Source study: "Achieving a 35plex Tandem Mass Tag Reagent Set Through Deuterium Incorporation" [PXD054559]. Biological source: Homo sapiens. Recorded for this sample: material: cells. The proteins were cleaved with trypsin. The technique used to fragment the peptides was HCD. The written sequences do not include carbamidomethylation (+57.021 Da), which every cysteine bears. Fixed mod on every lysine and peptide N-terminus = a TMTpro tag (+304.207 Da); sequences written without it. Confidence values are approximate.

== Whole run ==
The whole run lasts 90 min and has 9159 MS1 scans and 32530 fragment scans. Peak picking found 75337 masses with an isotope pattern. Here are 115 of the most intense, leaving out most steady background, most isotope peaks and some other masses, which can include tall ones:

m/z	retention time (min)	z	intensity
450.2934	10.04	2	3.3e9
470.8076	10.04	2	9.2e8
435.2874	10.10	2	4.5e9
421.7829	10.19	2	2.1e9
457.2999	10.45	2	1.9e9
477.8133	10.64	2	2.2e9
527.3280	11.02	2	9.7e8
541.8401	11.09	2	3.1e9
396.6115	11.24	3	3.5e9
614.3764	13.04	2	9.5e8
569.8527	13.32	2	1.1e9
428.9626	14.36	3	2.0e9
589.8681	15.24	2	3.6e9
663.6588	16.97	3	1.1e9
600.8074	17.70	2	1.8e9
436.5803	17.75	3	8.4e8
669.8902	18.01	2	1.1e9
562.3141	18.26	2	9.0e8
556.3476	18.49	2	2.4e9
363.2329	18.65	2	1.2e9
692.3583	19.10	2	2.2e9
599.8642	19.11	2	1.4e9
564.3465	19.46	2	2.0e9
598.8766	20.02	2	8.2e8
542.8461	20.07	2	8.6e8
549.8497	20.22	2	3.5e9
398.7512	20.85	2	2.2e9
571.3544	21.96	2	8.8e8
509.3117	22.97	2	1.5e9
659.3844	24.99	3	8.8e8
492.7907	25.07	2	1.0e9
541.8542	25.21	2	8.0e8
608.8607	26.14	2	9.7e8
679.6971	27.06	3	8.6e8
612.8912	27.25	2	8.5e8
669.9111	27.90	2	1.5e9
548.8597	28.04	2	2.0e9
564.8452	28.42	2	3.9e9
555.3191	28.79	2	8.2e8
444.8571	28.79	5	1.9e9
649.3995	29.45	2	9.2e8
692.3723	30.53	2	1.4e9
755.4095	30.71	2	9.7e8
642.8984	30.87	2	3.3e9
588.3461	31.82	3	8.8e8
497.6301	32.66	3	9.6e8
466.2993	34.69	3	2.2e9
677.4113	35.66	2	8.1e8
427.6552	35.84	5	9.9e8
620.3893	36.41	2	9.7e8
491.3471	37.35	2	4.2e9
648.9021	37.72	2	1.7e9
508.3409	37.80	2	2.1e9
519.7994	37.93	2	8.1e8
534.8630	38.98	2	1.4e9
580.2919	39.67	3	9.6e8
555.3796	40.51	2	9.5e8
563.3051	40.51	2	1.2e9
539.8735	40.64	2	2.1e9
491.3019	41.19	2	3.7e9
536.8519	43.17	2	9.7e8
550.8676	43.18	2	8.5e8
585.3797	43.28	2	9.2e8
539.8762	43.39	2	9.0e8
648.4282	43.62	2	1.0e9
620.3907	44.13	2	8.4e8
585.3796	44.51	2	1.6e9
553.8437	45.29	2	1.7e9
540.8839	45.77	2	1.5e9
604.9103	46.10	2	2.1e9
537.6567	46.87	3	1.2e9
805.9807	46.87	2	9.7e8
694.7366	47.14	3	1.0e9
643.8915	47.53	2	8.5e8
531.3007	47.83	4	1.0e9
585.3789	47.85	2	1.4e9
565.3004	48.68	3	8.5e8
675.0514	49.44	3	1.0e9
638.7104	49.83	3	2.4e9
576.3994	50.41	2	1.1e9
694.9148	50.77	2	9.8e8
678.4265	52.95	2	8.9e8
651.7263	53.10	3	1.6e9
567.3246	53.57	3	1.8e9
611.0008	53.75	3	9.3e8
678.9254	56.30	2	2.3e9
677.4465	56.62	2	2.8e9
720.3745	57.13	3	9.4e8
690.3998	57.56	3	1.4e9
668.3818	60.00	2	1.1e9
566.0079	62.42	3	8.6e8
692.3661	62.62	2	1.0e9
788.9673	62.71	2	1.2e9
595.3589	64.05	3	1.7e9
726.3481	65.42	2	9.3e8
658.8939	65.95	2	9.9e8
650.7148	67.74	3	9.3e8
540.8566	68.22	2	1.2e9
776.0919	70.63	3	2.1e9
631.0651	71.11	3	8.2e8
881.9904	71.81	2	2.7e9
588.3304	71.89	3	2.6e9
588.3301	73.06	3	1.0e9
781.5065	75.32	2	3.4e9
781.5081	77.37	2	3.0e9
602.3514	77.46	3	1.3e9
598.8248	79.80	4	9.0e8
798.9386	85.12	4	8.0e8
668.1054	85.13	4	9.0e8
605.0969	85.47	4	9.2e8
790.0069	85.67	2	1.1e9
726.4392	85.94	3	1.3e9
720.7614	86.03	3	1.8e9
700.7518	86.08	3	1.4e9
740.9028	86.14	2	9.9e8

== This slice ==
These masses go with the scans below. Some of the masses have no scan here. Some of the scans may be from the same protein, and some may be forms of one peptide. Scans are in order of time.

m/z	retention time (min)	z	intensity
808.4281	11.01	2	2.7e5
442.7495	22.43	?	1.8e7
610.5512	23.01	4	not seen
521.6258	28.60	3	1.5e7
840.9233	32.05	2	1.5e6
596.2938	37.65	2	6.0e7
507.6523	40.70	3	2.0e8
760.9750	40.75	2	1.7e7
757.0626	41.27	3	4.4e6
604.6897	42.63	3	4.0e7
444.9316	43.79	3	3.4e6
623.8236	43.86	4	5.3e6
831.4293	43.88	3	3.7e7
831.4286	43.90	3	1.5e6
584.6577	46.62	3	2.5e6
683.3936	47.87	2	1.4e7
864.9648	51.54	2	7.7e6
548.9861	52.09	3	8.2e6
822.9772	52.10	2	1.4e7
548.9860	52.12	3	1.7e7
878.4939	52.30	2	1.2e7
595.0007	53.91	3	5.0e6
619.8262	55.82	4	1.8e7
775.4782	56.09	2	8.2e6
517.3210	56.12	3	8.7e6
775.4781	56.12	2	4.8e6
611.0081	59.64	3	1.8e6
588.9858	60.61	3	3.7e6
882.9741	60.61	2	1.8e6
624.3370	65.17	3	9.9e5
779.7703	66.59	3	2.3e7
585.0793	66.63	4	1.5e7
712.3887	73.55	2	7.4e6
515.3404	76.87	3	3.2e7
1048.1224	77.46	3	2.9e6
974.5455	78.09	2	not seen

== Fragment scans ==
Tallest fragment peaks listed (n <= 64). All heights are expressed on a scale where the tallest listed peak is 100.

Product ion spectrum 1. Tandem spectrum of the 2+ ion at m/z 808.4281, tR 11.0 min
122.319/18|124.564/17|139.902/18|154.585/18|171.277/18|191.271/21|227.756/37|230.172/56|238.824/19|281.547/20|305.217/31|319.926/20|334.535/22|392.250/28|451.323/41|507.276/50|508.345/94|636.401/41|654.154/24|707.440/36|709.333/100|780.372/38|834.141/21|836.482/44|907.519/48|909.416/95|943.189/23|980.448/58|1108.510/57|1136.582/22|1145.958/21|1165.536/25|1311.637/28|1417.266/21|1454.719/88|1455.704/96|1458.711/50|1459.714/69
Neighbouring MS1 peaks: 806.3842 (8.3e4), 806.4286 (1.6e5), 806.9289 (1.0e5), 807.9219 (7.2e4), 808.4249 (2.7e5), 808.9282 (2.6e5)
Putative peptide: SDSDAEAQGK
Probability: 0.99
Alternatives: none
Source protein: 5'-AMP-activated protein kinase catalytic subunit alpha-1 (PRKAA1, Q13131)
Fragment annotation: 709.333: b4, 909.416: b6, 508.345: y2, 980.448: b7, 1108.510: b8, 507.276: b2, 907.519: y6, 836.482: y5, 636.401: y3, 451.323: y1, 780.372: b5, 707.440: y4, 305.217: whole tag, 392.250: b1, 1165.536: b9

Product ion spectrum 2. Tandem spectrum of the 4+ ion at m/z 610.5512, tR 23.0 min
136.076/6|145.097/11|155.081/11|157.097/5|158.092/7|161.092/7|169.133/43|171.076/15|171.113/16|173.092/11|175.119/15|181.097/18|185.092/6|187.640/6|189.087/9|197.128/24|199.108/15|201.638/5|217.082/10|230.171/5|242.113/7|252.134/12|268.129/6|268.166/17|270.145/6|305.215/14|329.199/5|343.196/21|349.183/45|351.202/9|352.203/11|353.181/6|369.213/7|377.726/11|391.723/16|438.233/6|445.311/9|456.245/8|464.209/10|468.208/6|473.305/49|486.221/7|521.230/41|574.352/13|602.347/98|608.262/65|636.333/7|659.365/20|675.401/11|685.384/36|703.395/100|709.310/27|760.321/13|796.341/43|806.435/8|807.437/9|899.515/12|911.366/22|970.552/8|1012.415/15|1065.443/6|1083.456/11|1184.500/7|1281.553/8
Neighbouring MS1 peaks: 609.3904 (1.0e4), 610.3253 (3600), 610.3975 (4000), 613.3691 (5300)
Putative peptide: PAETPVATSPTATDSTSGDSSR
Probability: 0.99
Alternatives: none
Source protein: UV excision repair protein RAD23 homolog B (RAD23B, P54727)
Fragment annotation: 703.395: b4, 602.347: b3, 608.262: y6, 473.305: b2, 349.183: y3, 796.341: y8, 169.133: internal-PV-CO, 521.230: y5, 685.384: b4-H2O, 709.310: y7, 197.128: internal-PV, 911.366: y9, 181.097: internal-TP-H2O, 268.166: internal-PVA, 171.113: internal-VA, 175.119: y1, 199.108: internal-TP, 171.076: internal-TS-H2O, 1012.415: y10, 305.215: whole tag, 574.352: a3, 899.515: b6, 252.134: internal-PTA-H2O, 173.092: internal-AT, 155.081: internal-AT-H2O, 1083.456: y11, 675.401: a4, 145.097: internal-AT-CO, 464.209: y4, 217.082: internal-TD, 445.311: a2, 189.087: internal-TS, 1281.553: y13, 456.245: internal-PVATS, 970.552: b7, 158.092: y1-NH3, 486.221: internal-PTATD, 161.092: internal-TS-CO, 1184.500: y12, 369.213: internal-TPVA, 270.145: internal-PTA, 185.092: internal-SP, 1065.443: y11-H2O, 157.097: internal-SP-CO

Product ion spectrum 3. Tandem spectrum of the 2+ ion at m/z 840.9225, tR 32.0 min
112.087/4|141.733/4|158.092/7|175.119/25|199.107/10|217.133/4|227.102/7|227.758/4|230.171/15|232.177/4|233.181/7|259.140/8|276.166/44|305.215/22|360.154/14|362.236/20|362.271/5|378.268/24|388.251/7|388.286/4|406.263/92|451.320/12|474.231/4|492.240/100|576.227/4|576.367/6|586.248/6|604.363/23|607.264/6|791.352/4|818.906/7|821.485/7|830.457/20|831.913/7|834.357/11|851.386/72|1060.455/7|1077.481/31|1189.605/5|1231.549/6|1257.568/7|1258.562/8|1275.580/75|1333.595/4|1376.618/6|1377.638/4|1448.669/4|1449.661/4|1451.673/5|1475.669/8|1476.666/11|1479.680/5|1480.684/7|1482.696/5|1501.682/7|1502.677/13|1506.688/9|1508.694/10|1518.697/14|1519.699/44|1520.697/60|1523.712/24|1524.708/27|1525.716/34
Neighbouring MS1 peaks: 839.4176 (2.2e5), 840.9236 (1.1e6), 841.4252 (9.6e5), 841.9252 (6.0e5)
Putative peptide: TPTPEPFDSETR
Probability: 0.99
Alternatives: none
Source protein: Nuclear receptor-binding protein 2 (NRBP2, Q9NSY0)
Fragment annotation: 492.240: y4, 406.263: b1, 1275.580: y11, 851.386: y7, 276.166: y2, 1077.481: y9, 175.119: y1, 378.268: a1, 604.363: b3, 305.215: whole tag, 830.457: b5, 360.154: internal-PFD, 834.357: y7-NH3, 199.107: internal-PT, 1258.562: y11-NH3, 259.140: y2-NH3, 831.913: precursor-H2O²⁺, 1257.568: y11-H2O, 227.102: internal-PE, 158.092: y1-NH3, 1060.455: y9-NH3, 607.264: y5, 586.248: internal-PEPFD, 576.367: a3, 1189.605: b8, 576.227: internal-PFDSE, 112.087: immonium R-NH3, 474.231: y4-H2O

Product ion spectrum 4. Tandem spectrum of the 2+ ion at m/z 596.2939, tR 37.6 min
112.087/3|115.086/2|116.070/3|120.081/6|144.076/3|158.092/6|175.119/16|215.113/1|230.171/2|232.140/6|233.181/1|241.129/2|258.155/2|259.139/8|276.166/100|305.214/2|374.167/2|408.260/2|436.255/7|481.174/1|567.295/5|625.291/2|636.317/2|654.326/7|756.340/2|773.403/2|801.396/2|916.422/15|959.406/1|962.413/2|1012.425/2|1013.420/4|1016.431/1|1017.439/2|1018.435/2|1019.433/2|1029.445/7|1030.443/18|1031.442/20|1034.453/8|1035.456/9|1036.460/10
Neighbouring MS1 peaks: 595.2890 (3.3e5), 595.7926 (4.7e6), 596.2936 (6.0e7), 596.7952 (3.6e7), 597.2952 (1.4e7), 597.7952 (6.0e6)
Putative peptide: MMSFDTR
Probability: 0.99
Alternatives: none
Source protein: Guanine nucleotide-binding protein subunit alpha-13 (GNA13, Q14344)
Fragment annotation: 276.166: y2, 175.119: y1, 916.422: b5, 259.139: y2-NH3, 436.255: b1, 654.326: b3, 158.092: y1-NH3, 120.081: immonium F, 567.295: b2, 112.087: immonium R-NH3, 408.260: a1, 801.396: b4, 258.155: y2-H2O, 305.214: whole tag, 374.167: y3-NH3, 756.340: y6, 636.317: b3-H2O, 773.403: a4, 625.291: y5, 481.174: internal-MSFD

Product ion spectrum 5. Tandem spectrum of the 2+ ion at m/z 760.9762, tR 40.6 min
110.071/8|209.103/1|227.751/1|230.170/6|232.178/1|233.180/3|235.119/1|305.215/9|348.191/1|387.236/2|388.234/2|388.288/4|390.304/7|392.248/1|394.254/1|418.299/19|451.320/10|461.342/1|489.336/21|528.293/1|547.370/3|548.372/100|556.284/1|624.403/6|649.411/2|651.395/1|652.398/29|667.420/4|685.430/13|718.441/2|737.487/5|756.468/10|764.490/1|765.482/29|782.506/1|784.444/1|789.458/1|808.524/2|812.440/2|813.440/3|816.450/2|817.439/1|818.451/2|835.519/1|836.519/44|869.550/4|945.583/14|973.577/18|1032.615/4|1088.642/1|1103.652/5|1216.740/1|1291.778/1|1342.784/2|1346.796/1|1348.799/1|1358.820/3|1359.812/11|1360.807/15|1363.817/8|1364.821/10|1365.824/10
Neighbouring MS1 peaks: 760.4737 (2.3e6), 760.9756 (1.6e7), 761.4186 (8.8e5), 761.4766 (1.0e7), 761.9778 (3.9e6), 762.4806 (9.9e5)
Putative peptide: LAYIAHPK
Probability: 0.99
Alternatives: none
Source protein: Large ribosomal subunit protein eL29 (RPL29, P47914)
Fragment annotation: 548.372: y2, 836.519: b5, 652.398: b3, 765.482: b4, 489.336: b2, 418.299: b1, 973.577: b6, 945.583: a6, 685.430: y3, 756.468: y4, 451.320: y1, 305.215: whole tag, 110.071: immonium H, 390.304: a1, 624.403: a3, 1103.652: y7, 737.487: a4, 1032.615: y6, 869.550: y5, 667.420: y3-H2O, 808.524: a5, 235.119: internal-HP, 348.191: internal-AYI, 461.342: a2, 209.103: internal-AH

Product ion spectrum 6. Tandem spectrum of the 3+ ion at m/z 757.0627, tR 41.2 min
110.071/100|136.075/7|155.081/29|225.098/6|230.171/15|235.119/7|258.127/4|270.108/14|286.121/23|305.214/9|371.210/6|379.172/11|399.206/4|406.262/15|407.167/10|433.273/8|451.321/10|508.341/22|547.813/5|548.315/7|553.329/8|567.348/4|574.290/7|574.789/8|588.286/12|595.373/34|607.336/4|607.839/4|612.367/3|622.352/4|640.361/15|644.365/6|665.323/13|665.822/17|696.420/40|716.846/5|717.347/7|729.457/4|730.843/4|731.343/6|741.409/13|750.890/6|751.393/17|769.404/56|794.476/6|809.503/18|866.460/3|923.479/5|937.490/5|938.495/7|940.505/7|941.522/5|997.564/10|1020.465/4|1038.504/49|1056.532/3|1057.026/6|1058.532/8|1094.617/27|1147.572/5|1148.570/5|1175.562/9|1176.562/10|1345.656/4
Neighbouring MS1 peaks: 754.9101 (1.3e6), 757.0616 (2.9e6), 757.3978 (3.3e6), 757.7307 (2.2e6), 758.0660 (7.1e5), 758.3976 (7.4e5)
Putative peptide: TFSEPGDHPGMLTSGK
Probability: 0.99
Alternatives: none
Source protein: Uridine-cytidine kinase 1 (UCK1, Q9HA47)
Fragment annotation: 110.071: immonium H, 769.404: b4, 1038.504: b7, 696.420: y4, 595.373: y3, 155.081: internal-PG, 1094.617: y8, 286.121: internal-PGM, 508.341: y2, 809.503: y5, 665.822: b10²⁺+i, 751.393: precursor-NH3³⁺, 640.361: b3, 406.262: b1, 270.108: internal-PGD, 665.323: b10²⁺, 741.409: a4, 588.286: b8²⁺, 451.321: y1, 997.564: y7, 407.167: internal-PGDH, 1176.562: b8+i, 305.214: whole tag, 1175.562: b8, 553.329: b2, 235.119: internal-HP, 731.343: b11²⁺+i, 750.890: y12²⁺, 923.479: b6, 1148.570: a8+i, 547.813: y8²⁺, 1147.572: a8, 399.206: internal-PGML, 607.839: y9-H2O²⁺+i, 730.843: b11²⁺, 622.352: b3-H2O, 607.336: y9-H2O²⁺, 612.367: a3, 866.460: b5

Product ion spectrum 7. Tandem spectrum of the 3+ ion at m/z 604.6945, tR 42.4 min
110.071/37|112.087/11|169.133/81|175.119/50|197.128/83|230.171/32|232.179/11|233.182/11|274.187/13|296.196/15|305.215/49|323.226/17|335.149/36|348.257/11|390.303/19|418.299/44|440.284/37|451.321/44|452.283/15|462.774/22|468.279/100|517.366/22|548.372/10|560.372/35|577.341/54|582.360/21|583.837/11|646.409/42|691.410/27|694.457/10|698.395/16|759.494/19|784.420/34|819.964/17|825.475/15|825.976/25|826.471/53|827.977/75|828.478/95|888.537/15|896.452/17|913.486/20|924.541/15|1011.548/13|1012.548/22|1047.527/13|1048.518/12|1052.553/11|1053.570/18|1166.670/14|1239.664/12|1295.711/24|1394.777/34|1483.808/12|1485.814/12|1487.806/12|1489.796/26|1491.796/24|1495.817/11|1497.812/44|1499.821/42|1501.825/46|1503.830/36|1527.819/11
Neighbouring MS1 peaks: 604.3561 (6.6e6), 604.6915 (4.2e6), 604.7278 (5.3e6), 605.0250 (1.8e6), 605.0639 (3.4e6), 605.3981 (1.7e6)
Putative peptide: IVQ(+0.98)LETESKR
Probability: 0.99
Alternatives: none
Source protein: F-box only protein 5 (FBXO5, Q9UKT4)
Fragment annotation: 175.119: y1, 305.215: whole tag, 418.299: b1, 646.409: b3, 1394.777: y9, 1295.711: y8, 462.774: y5²⁺, 517.366: b2, 759.494: b4, 390.303: a1, 888.537: b5, 924.541: y5, 1166.670: y7, 112.087: immonium R-NH3, 583.837: y7²⁺, 694.457: y3

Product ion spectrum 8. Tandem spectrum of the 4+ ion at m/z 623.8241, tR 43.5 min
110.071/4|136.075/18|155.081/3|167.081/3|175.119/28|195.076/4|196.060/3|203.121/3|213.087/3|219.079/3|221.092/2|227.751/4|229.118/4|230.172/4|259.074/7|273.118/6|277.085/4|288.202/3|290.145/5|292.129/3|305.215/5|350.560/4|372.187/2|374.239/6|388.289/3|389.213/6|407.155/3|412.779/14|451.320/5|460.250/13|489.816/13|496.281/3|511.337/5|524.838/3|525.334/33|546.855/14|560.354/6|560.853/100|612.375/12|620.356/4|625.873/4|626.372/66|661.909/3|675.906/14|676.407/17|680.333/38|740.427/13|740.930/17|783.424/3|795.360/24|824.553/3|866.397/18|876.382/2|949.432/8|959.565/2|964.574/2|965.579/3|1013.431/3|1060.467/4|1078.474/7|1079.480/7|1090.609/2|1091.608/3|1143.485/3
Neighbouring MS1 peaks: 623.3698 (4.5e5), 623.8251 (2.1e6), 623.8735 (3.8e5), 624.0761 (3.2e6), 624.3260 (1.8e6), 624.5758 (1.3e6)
Putative peptide: SKPGAAMVEM(+15.99)ADGYAVDR
Probability: 0.99
Alternatives: none
Source protein: Heterogeneous nuclear ribonucleoprotein L (HNRNPL, P14866)
Fragment annotation: 560.853: b6²⁺, 626.372: b7²⁺, 680.333: y6, 525.334: b5²⁺, 175.119: y1, 795.360: y7, 866.397: y8, 136.075: immonium Y, 740.930: b9²⁺+i, 676.407: b8²⁺+i, 412.779: b2²⁺, 675.906: b8²⁺, 460.250: y4, 489.816: b4²⁺, 740.427: b9²⁺, 949.432: y9-CH4SO, 259.074: internal-EM(+15.99)-H2O, 1079.480: y10-CH4SO+i, 1078.474: y10-CH4SO, 389.213: y3, 273.118: y2-NH3, 290.145: y2, 305.215: whole tag, 229.118: internal-VE, 277.085: internal-EM(+15.99), 219.079: internal-M(+15.99)A, 407.155: internal-ADGY, 824.553: b2, 155.081: internal-PG, 1013.431: y9, 292.129: internal-GYA, 221.092: internal-GY, 372.187: y3-NH3

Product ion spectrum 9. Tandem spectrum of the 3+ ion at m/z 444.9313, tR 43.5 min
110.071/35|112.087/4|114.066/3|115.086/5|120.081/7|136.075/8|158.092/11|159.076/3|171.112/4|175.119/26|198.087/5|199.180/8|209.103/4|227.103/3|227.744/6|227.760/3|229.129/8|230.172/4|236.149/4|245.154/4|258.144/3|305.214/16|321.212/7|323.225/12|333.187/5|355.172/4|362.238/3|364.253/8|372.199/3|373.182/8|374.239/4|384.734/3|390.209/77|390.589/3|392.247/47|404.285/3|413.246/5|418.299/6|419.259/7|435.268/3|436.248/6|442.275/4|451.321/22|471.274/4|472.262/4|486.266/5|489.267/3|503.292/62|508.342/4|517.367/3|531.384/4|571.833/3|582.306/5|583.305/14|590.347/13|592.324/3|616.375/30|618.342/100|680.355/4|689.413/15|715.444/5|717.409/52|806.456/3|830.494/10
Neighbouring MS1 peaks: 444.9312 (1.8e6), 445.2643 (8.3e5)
Putative peptide: SPEVLLGSAR
Probability: 0.99
Alternatives: none
Source protein: Cyclin-dependent kinase 1 (CDK1, P06493)
Fragment annotation: 618.342: b3, 390.209: y4, 503.292: y5, 717.409: b4, 392.247: b1, 616.375: y6, 175.119: y1, 305.214: whole tag, 689.413: a4, 590.347: a3, 158.092: y1-NH3, 830.494: b5, 364.253: a1, 229.129: y2-NH3, 373.182: y4-NH3, 333.187: y3, 715.444: y7, 486.266: y5-NH3, 112.087: immonium R-NH3, 471.274: y9²⁺, 171.112: internal-LG, 227.103: internal-PE, 372.199: y4-H2O, 258.144: internal-LGS, 159.076: internal-SA

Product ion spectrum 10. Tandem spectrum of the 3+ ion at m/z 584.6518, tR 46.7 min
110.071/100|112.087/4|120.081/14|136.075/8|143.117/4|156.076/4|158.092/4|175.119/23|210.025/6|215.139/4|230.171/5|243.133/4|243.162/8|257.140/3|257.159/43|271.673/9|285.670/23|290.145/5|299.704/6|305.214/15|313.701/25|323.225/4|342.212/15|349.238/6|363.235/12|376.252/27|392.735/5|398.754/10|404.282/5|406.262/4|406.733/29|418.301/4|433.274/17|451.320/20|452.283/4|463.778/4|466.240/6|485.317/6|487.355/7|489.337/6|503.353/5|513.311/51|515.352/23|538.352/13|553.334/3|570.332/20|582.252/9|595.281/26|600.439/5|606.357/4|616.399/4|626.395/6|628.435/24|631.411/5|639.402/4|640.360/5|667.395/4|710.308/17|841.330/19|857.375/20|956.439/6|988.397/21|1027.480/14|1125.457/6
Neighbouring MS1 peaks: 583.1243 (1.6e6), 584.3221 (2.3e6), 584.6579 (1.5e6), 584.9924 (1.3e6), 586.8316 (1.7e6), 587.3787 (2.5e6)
Putative peptide: AHLVAVFN(+0.98)EYQR
Probability: 0.99
Alternatives: none
Source protein: Annexin A11 (ANXA11, P50995)
Fragment annotation: 110.071: immonium H, 513.311: b2, 257.159: b2²⁺, 376.252: b1, 595.281: y4, 313.701: b3²⁺, 175.119: y1, 570.332: b8-H2O²⁺, 857.375: y6, 710.308: y5, 305.214: whole tag, 120.081: immonium F, 1027.480: y8, 363.235: b4²⁺, 398.754: b5²⁺, 136.075: immonium Y, 485.317: a2, 956.439: y7, 626.395: b3, 466.240: y3, 158.092: y1-NH3, 112.087: immonium R-NH3

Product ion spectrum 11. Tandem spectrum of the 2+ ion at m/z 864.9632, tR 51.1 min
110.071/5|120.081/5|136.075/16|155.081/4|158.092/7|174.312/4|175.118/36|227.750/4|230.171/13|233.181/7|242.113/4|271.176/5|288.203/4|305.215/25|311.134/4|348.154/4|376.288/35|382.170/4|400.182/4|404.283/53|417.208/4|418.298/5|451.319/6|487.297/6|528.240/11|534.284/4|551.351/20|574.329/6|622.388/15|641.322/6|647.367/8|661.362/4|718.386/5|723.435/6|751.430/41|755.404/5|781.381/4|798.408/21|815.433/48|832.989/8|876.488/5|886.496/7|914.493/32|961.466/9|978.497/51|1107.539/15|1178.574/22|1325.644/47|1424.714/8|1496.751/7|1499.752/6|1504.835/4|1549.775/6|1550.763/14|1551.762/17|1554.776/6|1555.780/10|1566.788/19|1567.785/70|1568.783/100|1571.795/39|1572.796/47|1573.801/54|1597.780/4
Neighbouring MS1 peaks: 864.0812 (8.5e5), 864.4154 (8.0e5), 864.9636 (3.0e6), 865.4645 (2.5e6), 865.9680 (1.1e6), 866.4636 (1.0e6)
Putative peptide: VFAEYPGSSAQLR
Probability: 0.99
Alternatives: none
Source protein: HEAT repeat-containing protein 1 (HEATR1, Q9H583)
Fragment annotation: 404.283: b1, 978.497: y9, 815.433: y8, 1325.644: y12, 751.430: b4, 175.118: y1, 376.288: a1, 914.493: b5, 305.215: whole tag, 1178.574: y11, 798.408: y8-NH3, 551.351: b2, 136.075: immonium Y, 622.388: b3, 1107.539: y10, 528.240: internal-PGSSAQ, 961.466: y9-NH3, 1424.714: b11-NH3, 886.496: a5, 158.092: y1-NH3, 487.297: y4, 574.329: y5, 723.435: a4, 271.176: y2-NH3, 718.386: y7, 120.081: immonium F, 348.154: internal-FAE, 400.182: internal-PGSSA, 242.113: internal-PGS, 288.203: y2, 155.081: internal-PG, 661.362: y6

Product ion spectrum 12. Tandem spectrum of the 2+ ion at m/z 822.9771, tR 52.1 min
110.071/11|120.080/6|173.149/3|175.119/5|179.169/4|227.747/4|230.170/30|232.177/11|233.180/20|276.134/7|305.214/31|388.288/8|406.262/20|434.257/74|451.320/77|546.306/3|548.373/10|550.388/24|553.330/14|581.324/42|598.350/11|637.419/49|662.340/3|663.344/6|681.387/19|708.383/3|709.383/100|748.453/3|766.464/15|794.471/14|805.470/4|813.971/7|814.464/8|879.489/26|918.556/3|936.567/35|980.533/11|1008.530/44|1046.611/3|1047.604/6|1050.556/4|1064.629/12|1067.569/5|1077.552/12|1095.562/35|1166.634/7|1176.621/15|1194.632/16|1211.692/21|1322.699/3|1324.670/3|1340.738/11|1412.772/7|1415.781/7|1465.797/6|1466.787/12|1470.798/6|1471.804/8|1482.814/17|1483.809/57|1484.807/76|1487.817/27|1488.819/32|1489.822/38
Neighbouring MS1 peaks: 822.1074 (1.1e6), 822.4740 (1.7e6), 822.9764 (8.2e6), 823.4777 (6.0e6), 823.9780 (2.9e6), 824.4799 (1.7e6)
Putative peptide: EFQLGESVK
Probability: 0.99
Alternatives: none
Source protein: Guanine nucleotide-binding protein subunit alpha-13 (GNA13, Q14344) (or a close relative)
Fragment annotation: 709.383: b3, 451.320: y1, 434.257: b1, 637.419: y3, 1008.530: b6, 581.324: b2, 936.567: y6, 1095.562: b7, 305.214: whole tag, 879.489: b5, 550.388: y2, 1211.692: y8, 406.262: a1, 681.387: a3, 1194.632: b8, 766.464: y4, 1176.621: b8-H2O, 553.330: a2, 1064.629: y7, 1077.552: b7-H2O, 980.533: a6, 814.464: precursor-NH3²⁺, 276.134: internal-FQ, 1166.634: a8, 813.971: precursor-H2O²⁺, 120.080: immonium F, 1047.604: y7-NH3, 1067.569: a7, 805.470: y5-H2O, 748.453: y4-H2O, 918.556: y6-H2O, 1046.611: y7-H2O

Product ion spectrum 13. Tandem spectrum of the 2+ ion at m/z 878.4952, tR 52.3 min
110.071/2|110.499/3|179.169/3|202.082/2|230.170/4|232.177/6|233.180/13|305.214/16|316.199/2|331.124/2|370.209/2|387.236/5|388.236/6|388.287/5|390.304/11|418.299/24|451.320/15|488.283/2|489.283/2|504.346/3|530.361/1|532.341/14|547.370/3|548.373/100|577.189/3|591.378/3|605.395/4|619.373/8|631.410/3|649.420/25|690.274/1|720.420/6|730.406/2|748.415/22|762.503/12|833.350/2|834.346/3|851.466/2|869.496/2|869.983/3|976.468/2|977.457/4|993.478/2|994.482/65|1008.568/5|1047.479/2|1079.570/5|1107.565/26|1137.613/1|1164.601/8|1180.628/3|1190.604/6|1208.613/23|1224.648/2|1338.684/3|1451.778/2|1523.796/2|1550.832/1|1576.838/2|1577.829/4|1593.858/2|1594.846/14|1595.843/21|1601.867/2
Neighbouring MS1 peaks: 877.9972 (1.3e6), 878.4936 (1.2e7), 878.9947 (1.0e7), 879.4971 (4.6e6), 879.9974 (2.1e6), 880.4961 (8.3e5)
Putative peptide: LNSEMDITPK
Probability: 0.99
Alternatives: none
Source protein: Myoferlin (MYOF, Q9NZM1)
Fragment annotation: 548.373: y2, 994.482: b6, 1107.565: b7, 649.420: y3, 418.299: b1, 1208.613: b8, 748.415: b4, 305.214: whole tag, 451.320: y1, 532.341: b2, 762.503: y4, 390.304: a1, 619.373: b3, 1190.604: b8-H2O, 720.420: a4, 1008.568: y6, 1079.570: a7, 977.457: b6-NH3, 591.378: a3, 869.983: precursor-NH3²⁺, 631.410: y3-H2O, 1338.684: y9, 504.346: a2, 976.468: b6-H2O, 1224.648: y8, 202.082: internal-NS, 331.124: internal-NSE, 730.406: b4-H2O, 1137.613: y7, 530.361: y2-H2O

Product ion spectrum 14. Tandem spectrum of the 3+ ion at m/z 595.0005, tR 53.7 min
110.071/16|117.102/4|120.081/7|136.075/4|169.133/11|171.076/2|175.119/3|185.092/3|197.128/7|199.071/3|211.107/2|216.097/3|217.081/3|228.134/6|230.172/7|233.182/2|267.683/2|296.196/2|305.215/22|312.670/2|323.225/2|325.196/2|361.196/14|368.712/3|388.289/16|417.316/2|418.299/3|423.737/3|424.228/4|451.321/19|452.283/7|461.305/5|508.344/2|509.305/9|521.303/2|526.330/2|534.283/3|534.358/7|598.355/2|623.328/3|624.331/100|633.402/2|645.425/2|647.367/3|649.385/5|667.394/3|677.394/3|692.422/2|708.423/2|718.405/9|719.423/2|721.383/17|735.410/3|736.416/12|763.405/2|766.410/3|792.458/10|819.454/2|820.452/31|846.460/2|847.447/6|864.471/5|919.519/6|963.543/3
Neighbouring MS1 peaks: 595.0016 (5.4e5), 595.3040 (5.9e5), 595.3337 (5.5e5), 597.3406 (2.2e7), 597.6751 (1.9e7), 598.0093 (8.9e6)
Putative peptide: unknown

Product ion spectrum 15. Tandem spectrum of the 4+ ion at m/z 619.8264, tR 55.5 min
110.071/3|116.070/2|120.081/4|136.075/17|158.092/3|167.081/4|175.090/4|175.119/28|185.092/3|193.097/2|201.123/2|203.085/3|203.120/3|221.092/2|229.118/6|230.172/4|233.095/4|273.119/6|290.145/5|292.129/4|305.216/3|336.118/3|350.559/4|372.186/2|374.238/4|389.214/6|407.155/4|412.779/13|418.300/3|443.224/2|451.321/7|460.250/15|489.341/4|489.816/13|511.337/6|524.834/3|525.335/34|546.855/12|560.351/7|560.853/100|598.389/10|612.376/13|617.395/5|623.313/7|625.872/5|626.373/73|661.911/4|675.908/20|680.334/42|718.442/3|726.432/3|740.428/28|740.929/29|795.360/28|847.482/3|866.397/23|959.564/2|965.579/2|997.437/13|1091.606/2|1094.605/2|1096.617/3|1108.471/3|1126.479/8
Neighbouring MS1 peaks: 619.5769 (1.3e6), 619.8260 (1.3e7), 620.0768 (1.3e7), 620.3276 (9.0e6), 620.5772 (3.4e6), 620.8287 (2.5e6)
Relative to scan 8, this peptide measures about 15.99 Da lighter. Recurring here: scan 8's b9²⁺, y1, y2, y3, y4, y6, y7 and y8. Shifted by that mass: that scan's y9 to 997.437.
Putative peptide: SKPGAAMVEMADGYAVDR
Probability: 0.99
Alternatives: none
Source protein: Heterogeneous nuclear ribonucleoprotein L (HNRNPL, P14866)
Fragment annotation: 560.853: b6²⁺, 626.373: b7²⁺, 680.334: y6, 525.335: b5²⁺, 740.929: b9²⁺+i, 740.428: b9²⁺, 175.119: y1, 795.360: y7, 866.397: y8, 675.908: b8²⁺, 136.075: immonium Y, 460.250: y4, 997.437: y9, 412.779: b2²⁺, 489.816: b4²⁺, 1126.479: y10, 623.313: y5, 389.214: y3, 273.119: y2-NH3, 229.118: internal-VE, 290.145: y2, 407.155: internal-ADGY, 292.129: internal-GYA, 175.090: internal-AM-CO, 158.092: y1-NH3, 203.085: internal-AM, 1108.471: y10-H2O, 336.118: internal-DGY, 305.216: whole tag, 443.224: y4-NH3, 221.092: internal-GY, 372.186: y3-NH3, 193.097: internal-GY-CO, 201.123: internal-VE-CO

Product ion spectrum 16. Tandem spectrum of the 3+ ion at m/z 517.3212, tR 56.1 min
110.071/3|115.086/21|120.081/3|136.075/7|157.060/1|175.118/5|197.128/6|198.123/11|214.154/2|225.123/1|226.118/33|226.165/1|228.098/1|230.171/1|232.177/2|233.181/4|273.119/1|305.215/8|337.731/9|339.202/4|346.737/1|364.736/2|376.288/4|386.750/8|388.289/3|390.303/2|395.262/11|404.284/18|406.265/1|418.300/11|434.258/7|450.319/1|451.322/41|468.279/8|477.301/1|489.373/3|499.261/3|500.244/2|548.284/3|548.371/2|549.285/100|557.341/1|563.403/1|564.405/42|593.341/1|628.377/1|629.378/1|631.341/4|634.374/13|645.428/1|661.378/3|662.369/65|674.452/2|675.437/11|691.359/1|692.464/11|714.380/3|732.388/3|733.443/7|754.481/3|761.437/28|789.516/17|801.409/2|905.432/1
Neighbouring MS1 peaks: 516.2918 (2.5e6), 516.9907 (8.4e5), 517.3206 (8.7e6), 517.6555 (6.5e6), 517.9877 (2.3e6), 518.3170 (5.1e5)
Putative peptide: EDIVPQLK
Probability: 0.99
Alternatives: none
Source protein: Myoferlin (MYOF, Q9NZM1)
Fragment annotation: 549.285: b2, 662.369: b3, 564.405: y2, 451.322: y1, 226.118: internal-PQ, 761.437: b4, 789.516: y4, 634.374: a3, 675.437: y3-NH3, 692.464: y3, 198.123: internal-PQ-CO, 395.262: y4²⁺, 386.750: y4-NH3²⁺, 305.215: whole tag, 434.258: b1, 733.443: a4, 197.128: internal-VP, 339.202: internal-PQL, 674.452: y3-H2O, 226.165: y1²⁺, 346.737: y3²⁺, 406.265: a1

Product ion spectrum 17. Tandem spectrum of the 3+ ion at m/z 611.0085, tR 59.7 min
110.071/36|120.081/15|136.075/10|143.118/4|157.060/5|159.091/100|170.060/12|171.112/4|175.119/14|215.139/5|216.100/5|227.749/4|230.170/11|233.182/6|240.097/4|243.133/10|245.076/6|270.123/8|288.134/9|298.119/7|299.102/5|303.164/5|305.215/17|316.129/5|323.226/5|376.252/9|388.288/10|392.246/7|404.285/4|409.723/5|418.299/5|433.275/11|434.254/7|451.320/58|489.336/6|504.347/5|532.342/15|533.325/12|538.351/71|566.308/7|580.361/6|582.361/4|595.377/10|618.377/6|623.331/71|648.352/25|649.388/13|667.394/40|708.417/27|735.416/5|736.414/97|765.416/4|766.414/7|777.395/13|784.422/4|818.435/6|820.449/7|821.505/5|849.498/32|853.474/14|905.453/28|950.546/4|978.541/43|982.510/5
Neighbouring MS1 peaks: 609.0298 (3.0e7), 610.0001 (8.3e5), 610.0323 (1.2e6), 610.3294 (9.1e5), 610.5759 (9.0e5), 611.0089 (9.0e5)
Putative peptide: SSSGLLEWESK
Probability: 0.99
Alternatives: none
Source protein: Heterogeneous nuclear ribonucleoprotein L (HNRNPL, P14866)
Fragment annotation: 159.091: immonium W, 736.414: b5, 623.331: b4, 538.351: y2, 451.320: y1, 978.541: b7, 667.394: y3, 849.498: b6, 708.417: a5, 305.215: whole tag, 853.474: y4, 649.388: y3-H2O, 243.133: internal-LE, 288.134: internal-EW-CO, 392.246: b1, 566.308: b3, 298.119: internal-EW-H2O, 215.139: internal-LE-CO, 982.510: y5, 316.129: internal-EW, 821.505: a6, 143.118: internal-GL-CO, 171.112: internal-GL, 950.546: a7

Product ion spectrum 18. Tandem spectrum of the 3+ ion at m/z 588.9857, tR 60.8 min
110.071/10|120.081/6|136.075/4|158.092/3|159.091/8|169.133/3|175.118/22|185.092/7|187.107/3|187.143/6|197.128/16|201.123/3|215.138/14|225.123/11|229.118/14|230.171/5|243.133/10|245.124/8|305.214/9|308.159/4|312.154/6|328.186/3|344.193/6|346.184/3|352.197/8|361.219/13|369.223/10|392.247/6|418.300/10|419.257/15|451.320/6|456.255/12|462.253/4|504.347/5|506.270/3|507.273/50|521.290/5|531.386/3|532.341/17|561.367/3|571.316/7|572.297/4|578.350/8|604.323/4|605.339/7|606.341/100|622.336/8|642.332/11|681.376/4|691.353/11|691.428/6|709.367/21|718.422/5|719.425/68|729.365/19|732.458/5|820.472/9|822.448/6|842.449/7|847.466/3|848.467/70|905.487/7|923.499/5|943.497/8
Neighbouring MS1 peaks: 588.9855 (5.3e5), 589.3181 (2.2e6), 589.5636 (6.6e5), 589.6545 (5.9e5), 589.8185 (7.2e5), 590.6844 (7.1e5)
Putative peptide: SETSITLSWSPPR
Probability: 0.99
Alternatives: none
Source protein: Receptor-type tyrosine-protein phosphatase S (PTPRS, Q13332)
Fragment annotation: 175.118: y1, 709.367: b4, 729.365: y6, 456.255: y4, 642.332: y5, 691.353: b4-H2O, 369.223: y3, 305.214: whole tag, 943.497: y8, 159.091: immonium W, 622.336: b3, 352.197: y3-NH3, 905.487: b6-H2O, 842.449: y7, 822.448: b5, 392.247: b1, 923.499: b6, 521.290: b2, 604.323: b3-H2O, 681.376: a4, 158.092: y1-NH3

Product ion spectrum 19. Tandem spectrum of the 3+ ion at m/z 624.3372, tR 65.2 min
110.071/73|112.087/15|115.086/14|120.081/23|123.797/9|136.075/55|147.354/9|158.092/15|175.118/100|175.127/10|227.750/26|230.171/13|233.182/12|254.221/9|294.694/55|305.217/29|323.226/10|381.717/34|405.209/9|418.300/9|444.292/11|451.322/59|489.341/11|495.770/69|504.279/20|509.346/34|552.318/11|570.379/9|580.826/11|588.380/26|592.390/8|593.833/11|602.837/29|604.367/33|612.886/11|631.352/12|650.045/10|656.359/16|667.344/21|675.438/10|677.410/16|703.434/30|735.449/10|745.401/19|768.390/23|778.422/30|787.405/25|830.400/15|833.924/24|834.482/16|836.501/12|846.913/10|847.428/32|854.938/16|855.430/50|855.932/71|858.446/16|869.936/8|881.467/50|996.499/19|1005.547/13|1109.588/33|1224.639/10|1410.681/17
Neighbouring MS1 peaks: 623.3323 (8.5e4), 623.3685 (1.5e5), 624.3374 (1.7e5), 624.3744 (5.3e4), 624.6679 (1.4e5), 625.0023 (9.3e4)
Putative peptide: RWDLDLTYVTER
Probability: 0.99
Alternatives: none
Source protein: Tensin-2 (TNS2, Q63HR2)
Fragment annotation: 175.118: y1, 495.770: b5²⁺, 136.075: immonium Y, 881.467: y7, 381.717: b3²⁺, 1109.588: y9, 602.837: b7²⁺, 305.217: whole tag, 768.390: y6, 667.344: y5, 504.279: y4, 996.499: y8, 745.401: b3-NH3, 1410.681: y11, 158.092: y1-NH3, 112.087: immonium R-NH3, 593.833: b7-H2O²⁺, 552.318: b6²⁺, 405.209: y3

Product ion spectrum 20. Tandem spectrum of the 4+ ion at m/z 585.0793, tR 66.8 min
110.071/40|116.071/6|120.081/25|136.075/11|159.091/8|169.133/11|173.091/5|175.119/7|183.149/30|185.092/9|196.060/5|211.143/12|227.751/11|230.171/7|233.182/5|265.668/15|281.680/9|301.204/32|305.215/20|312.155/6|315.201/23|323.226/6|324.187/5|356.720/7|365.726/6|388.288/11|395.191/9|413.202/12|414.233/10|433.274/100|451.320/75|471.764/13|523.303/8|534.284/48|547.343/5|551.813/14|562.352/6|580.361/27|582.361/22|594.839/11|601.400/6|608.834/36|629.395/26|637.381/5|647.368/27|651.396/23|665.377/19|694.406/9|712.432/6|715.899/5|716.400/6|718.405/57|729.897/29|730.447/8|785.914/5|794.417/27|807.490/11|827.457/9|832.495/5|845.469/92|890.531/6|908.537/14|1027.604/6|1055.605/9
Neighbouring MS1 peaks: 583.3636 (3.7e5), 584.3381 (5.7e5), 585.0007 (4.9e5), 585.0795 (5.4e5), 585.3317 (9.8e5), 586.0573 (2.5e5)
Putative peptide: ELFLTHGNLEEVAEK
Probability: 0.99
Alternatives: none
Source protein: HAUS augmin-like complex subunit 3 (HAUS3, Q68CZ6)
Fragment annotation: 451.320: y1, 110.071: immonium H, 608.834: b8²⁺, 729.897: b10²⁺, 794.417: b11²⁺, 580.361: y2, 120.081: immonium F, 651.396: y3, 305.215: whole tag, 665.377: b9²⁺, 551.813: b7²⁺, 908.537: b5, 807.490: b4, 281.680: y2-H2O²⁺, 694.406: b3, 523.303: b6²⁺, 890.531: b5-H2O, 562.352: y2-H2O, 547.343: b2

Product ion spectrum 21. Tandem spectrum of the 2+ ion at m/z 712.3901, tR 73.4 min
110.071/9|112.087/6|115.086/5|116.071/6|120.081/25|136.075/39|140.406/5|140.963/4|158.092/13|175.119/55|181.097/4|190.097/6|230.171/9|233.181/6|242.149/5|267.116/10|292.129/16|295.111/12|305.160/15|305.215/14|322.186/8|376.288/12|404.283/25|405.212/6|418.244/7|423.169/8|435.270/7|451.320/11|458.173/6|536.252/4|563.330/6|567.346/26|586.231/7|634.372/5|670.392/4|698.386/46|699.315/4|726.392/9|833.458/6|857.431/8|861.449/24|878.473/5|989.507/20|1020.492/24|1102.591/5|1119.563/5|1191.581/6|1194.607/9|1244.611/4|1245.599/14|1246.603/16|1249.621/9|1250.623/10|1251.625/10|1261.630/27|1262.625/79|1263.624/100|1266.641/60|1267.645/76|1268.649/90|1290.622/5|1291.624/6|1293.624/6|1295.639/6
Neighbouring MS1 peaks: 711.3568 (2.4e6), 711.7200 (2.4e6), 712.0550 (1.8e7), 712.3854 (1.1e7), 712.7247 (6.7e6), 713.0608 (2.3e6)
Putative peptide: VYMYQLFR
Probability: 0.99
Alternatives: none
Source protein: Glycogen synthase kinase-3 alpha (GSK3A, P49840)
Fragment annotation: 175.119: y1, 698.386: b3, 136.075: immonium Y, 567.346: b2, 404.283: b1, 120.081: immonium F, 1020.492: y7, 861.449: b4, 989.507: b5, 305.160: y2-NH3, 305.215: whole tag, 158.092: y1-NH3, 376.288: a1, 726.392: y5, 322.186: y2, 423.169: internal-MYQ, 857.431: y6, 418.244: y3-NH3, 586.231: internal-YMYQ, 435.270: y3, 563.330: y4, 458.173: internal-YMY, 112.087: immonium R-NH3, 405.212: internal-YQL, 833.458: a4, 1102.591: b6, 670.392: a3, 536.252: internal-MYQL

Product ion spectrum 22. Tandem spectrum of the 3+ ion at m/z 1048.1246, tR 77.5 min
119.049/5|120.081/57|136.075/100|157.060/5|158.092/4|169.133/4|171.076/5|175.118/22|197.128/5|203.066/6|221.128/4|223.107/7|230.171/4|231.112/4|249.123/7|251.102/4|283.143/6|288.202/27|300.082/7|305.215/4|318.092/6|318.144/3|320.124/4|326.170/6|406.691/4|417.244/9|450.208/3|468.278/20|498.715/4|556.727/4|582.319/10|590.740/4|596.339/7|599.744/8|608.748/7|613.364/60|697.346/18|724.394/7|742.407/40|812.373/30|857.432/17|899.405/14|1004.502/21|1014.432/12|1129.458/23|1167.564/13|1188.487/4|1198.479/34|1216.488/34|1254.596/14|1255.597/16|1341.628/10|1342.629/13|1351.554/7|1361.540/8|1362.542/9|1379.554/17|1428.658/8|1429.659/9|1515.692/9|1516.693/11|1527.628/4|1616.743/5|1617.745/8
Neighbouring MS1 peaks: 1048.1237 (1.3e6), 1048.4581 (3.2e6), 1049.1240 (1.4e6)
Putative peptide: YNDDSDDSYFTSSSSYFDEPVELR
Probability: 0.99
Alternatives: none
Source protein: ADP-ribosylation factor GTPase-activating protein 3 (ARFGAP3, Q9NP61)
Fragment annotation: 136.075: immonium Y, 613.364: y5, 120.081: immonium F, 742.407: y6, 1198.479: b8-H2O, 1216.488: b8, 812.373: b4, 288.202: y2, 1129.458: b7, 175.118: y1, 1004.502: y8, 468.278: b1, 697.346: b3, 1379.554: b9, 857.432: y7, 1255.597: y10+i, 1254.596: y10, 899.405: b5, 1167.564: y9, 1342.629: y11+i, 1014.432: b6, 1516.693: y13+i, 582.319: b2, 1341.628: y11, 1429.659: y12+i, 1362.542: b9-H2O+i, 1515.692: y13, 417.244: y3, 1361.540: b9-H2O, 1617.745: y14+i, 1428.658: y12, 223.107: internal-SY-CO, 1351.554: a9, 724.394: y6-H2O, 300.082: internal-DDS-H2O, 596.339: y5-NH3, 249.123: internal-FT, 318.092: internal-DDS, 326.170: internal-EPV, 203.066: internal-DS, 1616.743: y14, 197.128: internal-PV, 231.112: internal-FT-H2O, 221.128: internal-FT-CO, 305.215: whole tag, 1188.487: a8, 251.102: internal-SY, 169.133: internal-PV-CO, 158.092: y1-NH3

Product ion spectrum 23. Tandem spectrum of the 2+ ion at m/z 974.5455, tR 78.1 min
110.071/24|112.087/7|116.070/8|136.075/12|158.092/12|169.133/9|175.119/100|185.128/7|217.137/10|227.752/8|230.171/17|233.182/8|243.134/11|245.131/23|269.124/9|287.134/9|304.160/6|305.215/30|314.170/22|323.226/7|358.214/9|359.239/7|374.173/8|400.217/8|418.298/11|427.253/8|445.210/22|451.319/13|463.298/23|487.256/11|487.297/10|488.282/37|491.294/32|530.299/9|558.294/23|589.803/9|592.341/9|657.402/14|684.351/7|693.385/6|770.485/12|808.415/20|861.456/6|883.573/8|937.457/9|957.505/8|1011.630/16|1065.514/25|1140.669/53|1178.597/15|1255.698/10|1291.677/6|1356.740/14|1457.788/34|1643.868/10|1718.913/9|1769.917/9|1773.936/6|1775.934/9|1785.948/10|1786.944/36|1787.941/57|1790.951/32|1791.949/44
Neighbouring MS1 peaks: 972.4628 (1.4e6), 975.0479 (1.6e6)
Putative peptide: WTTDEQLLAVQAIR
Probability: 0.99
Alternatives: none
Source protein: REST corepressor 2 (RCOR2, Q8IZ40)
Fragment annotation: 175.119: y1, 1140.669: y10, 1457.788: y13, 491.294: b1, 305.215: whole tag, 1065.514: b6, 463.298: a1, 808.415: b4, 1011.630: y9, 1178.597: b7, 657.402: y6, 1356.740: y12, 158.092: y1-NH3, 770.485: y7, 1643.868: b12-NH3, 1255.698: y11, 487.297: y4, 937.457: b5, 592.341: b2, 883.573: y8, 112.087: immonium R-NH3, 185.128: internal-LA, 359.239: y3, 1291.677: b8, 693.385: b3

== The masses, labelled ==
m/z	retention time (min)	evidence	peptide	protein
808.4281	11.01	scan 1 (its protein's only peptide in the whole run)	SDSDAEAQGK	PRKAA1 (rests on one peptide)
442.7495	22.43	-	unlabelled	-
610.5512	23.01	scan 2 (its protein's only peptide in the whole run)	PAETPVATSPTATDSTSGDSSR	RAD23B (rests on one peptide)
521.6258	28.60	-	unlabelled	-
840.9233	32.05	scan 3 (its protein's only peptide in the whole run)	TPTPEPFDSETR	NRBP2 (rests on one peptide)
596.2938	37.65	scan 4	MMSFDTR	GNA13
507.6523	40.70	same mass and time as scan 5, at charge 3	LAYIAHPK	RPL29
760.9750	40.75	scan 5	LAYIAHPK	RPL29
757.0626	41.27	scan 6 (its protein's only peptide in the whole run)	TFSEPGDHPGMLTSGK	UCK1 (rests on one peptide)
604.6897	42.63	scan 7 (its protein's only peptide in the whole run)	IVQ(+0.98)LETESKR	FBXO5 (rests on one peptide)
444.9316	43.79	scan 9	SPEVLLGSAR	CDK1
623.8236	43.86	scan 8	SKPGAAMVEM(+15.99)ADGYAVDR	HNRNPL
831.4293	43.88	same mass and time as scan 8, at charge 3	SKPGAAMVEM(+15.99)ADGYAVDR	HNRNPL
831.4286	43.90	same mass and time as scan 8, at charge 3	SKPGAAMVEM(+15.99)ADGYAVDR	HNRNPL
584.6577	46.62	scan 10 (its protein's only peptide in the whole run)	AHLVAVFN(+0.98)EYQR	ANXA11 (rests on one peptide)
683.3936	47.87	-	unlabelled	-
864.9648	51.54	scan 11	VFAEYPGSSAQLR	HEATR1
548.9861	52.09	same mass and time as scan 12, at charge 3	EFQLGESVK	GNA13 (or a close relative)
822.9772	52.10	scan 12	EFQLGESVK	GNA13 (or a close relative)
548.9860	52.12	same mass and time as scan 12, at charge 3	EFQLGESVK	GNA13 (or a close relative)
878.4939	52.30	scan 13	LNSEMDITPK	MYOF
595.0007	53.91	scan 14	unlabelled	-
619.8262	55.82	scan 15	SKPGAAMVEMADGYAVDR	HNRNPL
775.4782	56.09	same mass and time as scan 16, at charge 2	EDIVPQLK	MYOF
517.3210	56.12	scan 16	EDIVPQLK	MYOF
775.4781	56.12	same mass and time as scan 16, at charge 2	EDIVPQLK	MYOF
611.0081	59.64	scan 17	SSSGLLEWESK	HNRNPL
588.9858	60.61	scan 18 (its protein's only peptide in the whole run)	SETSITLSWSPPR	PTPRS (rests on one peptide)
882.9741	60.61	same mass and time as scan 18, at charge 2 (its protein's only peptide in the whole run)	SETSITLSWSPPR	PTPRS (rests on one peptide)
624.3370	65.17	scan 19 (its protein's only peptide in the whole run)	RWDLDLTYVTER	TNS2 (rests on one peptide)
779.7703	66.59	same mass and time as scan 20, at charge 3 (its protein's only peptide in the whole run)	ELFLTHGNLEEVAEK	HAUS3 (rests on one peptide)
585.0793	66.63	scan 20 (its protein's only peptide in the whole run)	ELFLTHGNLEEVAEK	HAUS3 (rests on one peptide)
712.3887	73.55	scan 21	VYMYQLFR	GSK3A
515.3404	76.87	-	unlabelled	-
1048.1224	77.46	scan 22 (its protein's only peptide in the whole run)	YNDDSDDSYFTSSSSYFDEPVELR	ARFGAP3 (rests on one peptide)
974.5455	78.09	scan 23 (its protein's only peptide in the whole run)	WTTDEQLLAVQAIR	RCOR2 (rests on one peptide)

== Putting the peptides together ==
- Scans 4 and 12: 2 peptides of Guanine nucleotide-binding protein subunit alpha-13 (GNA13, Q14344). These scans cover residues 122-128 and 167-175 of its 377 residues. 1 of the peptides could also come from a close relative.
- Scans 8, 15 and 17: 2 peptides of Heterogeneous nuclear ribonucleoprotein L (HNRNPL, P14866). These scans cover residues 417-434 and 542-552 of its 589 residues.
- Scans 13 and 16: 2 peptides of Myoferlin (MYOF, Q9NZM1). These scans cover residues 1238-1247 and 1409-1416 of its 2061 residues.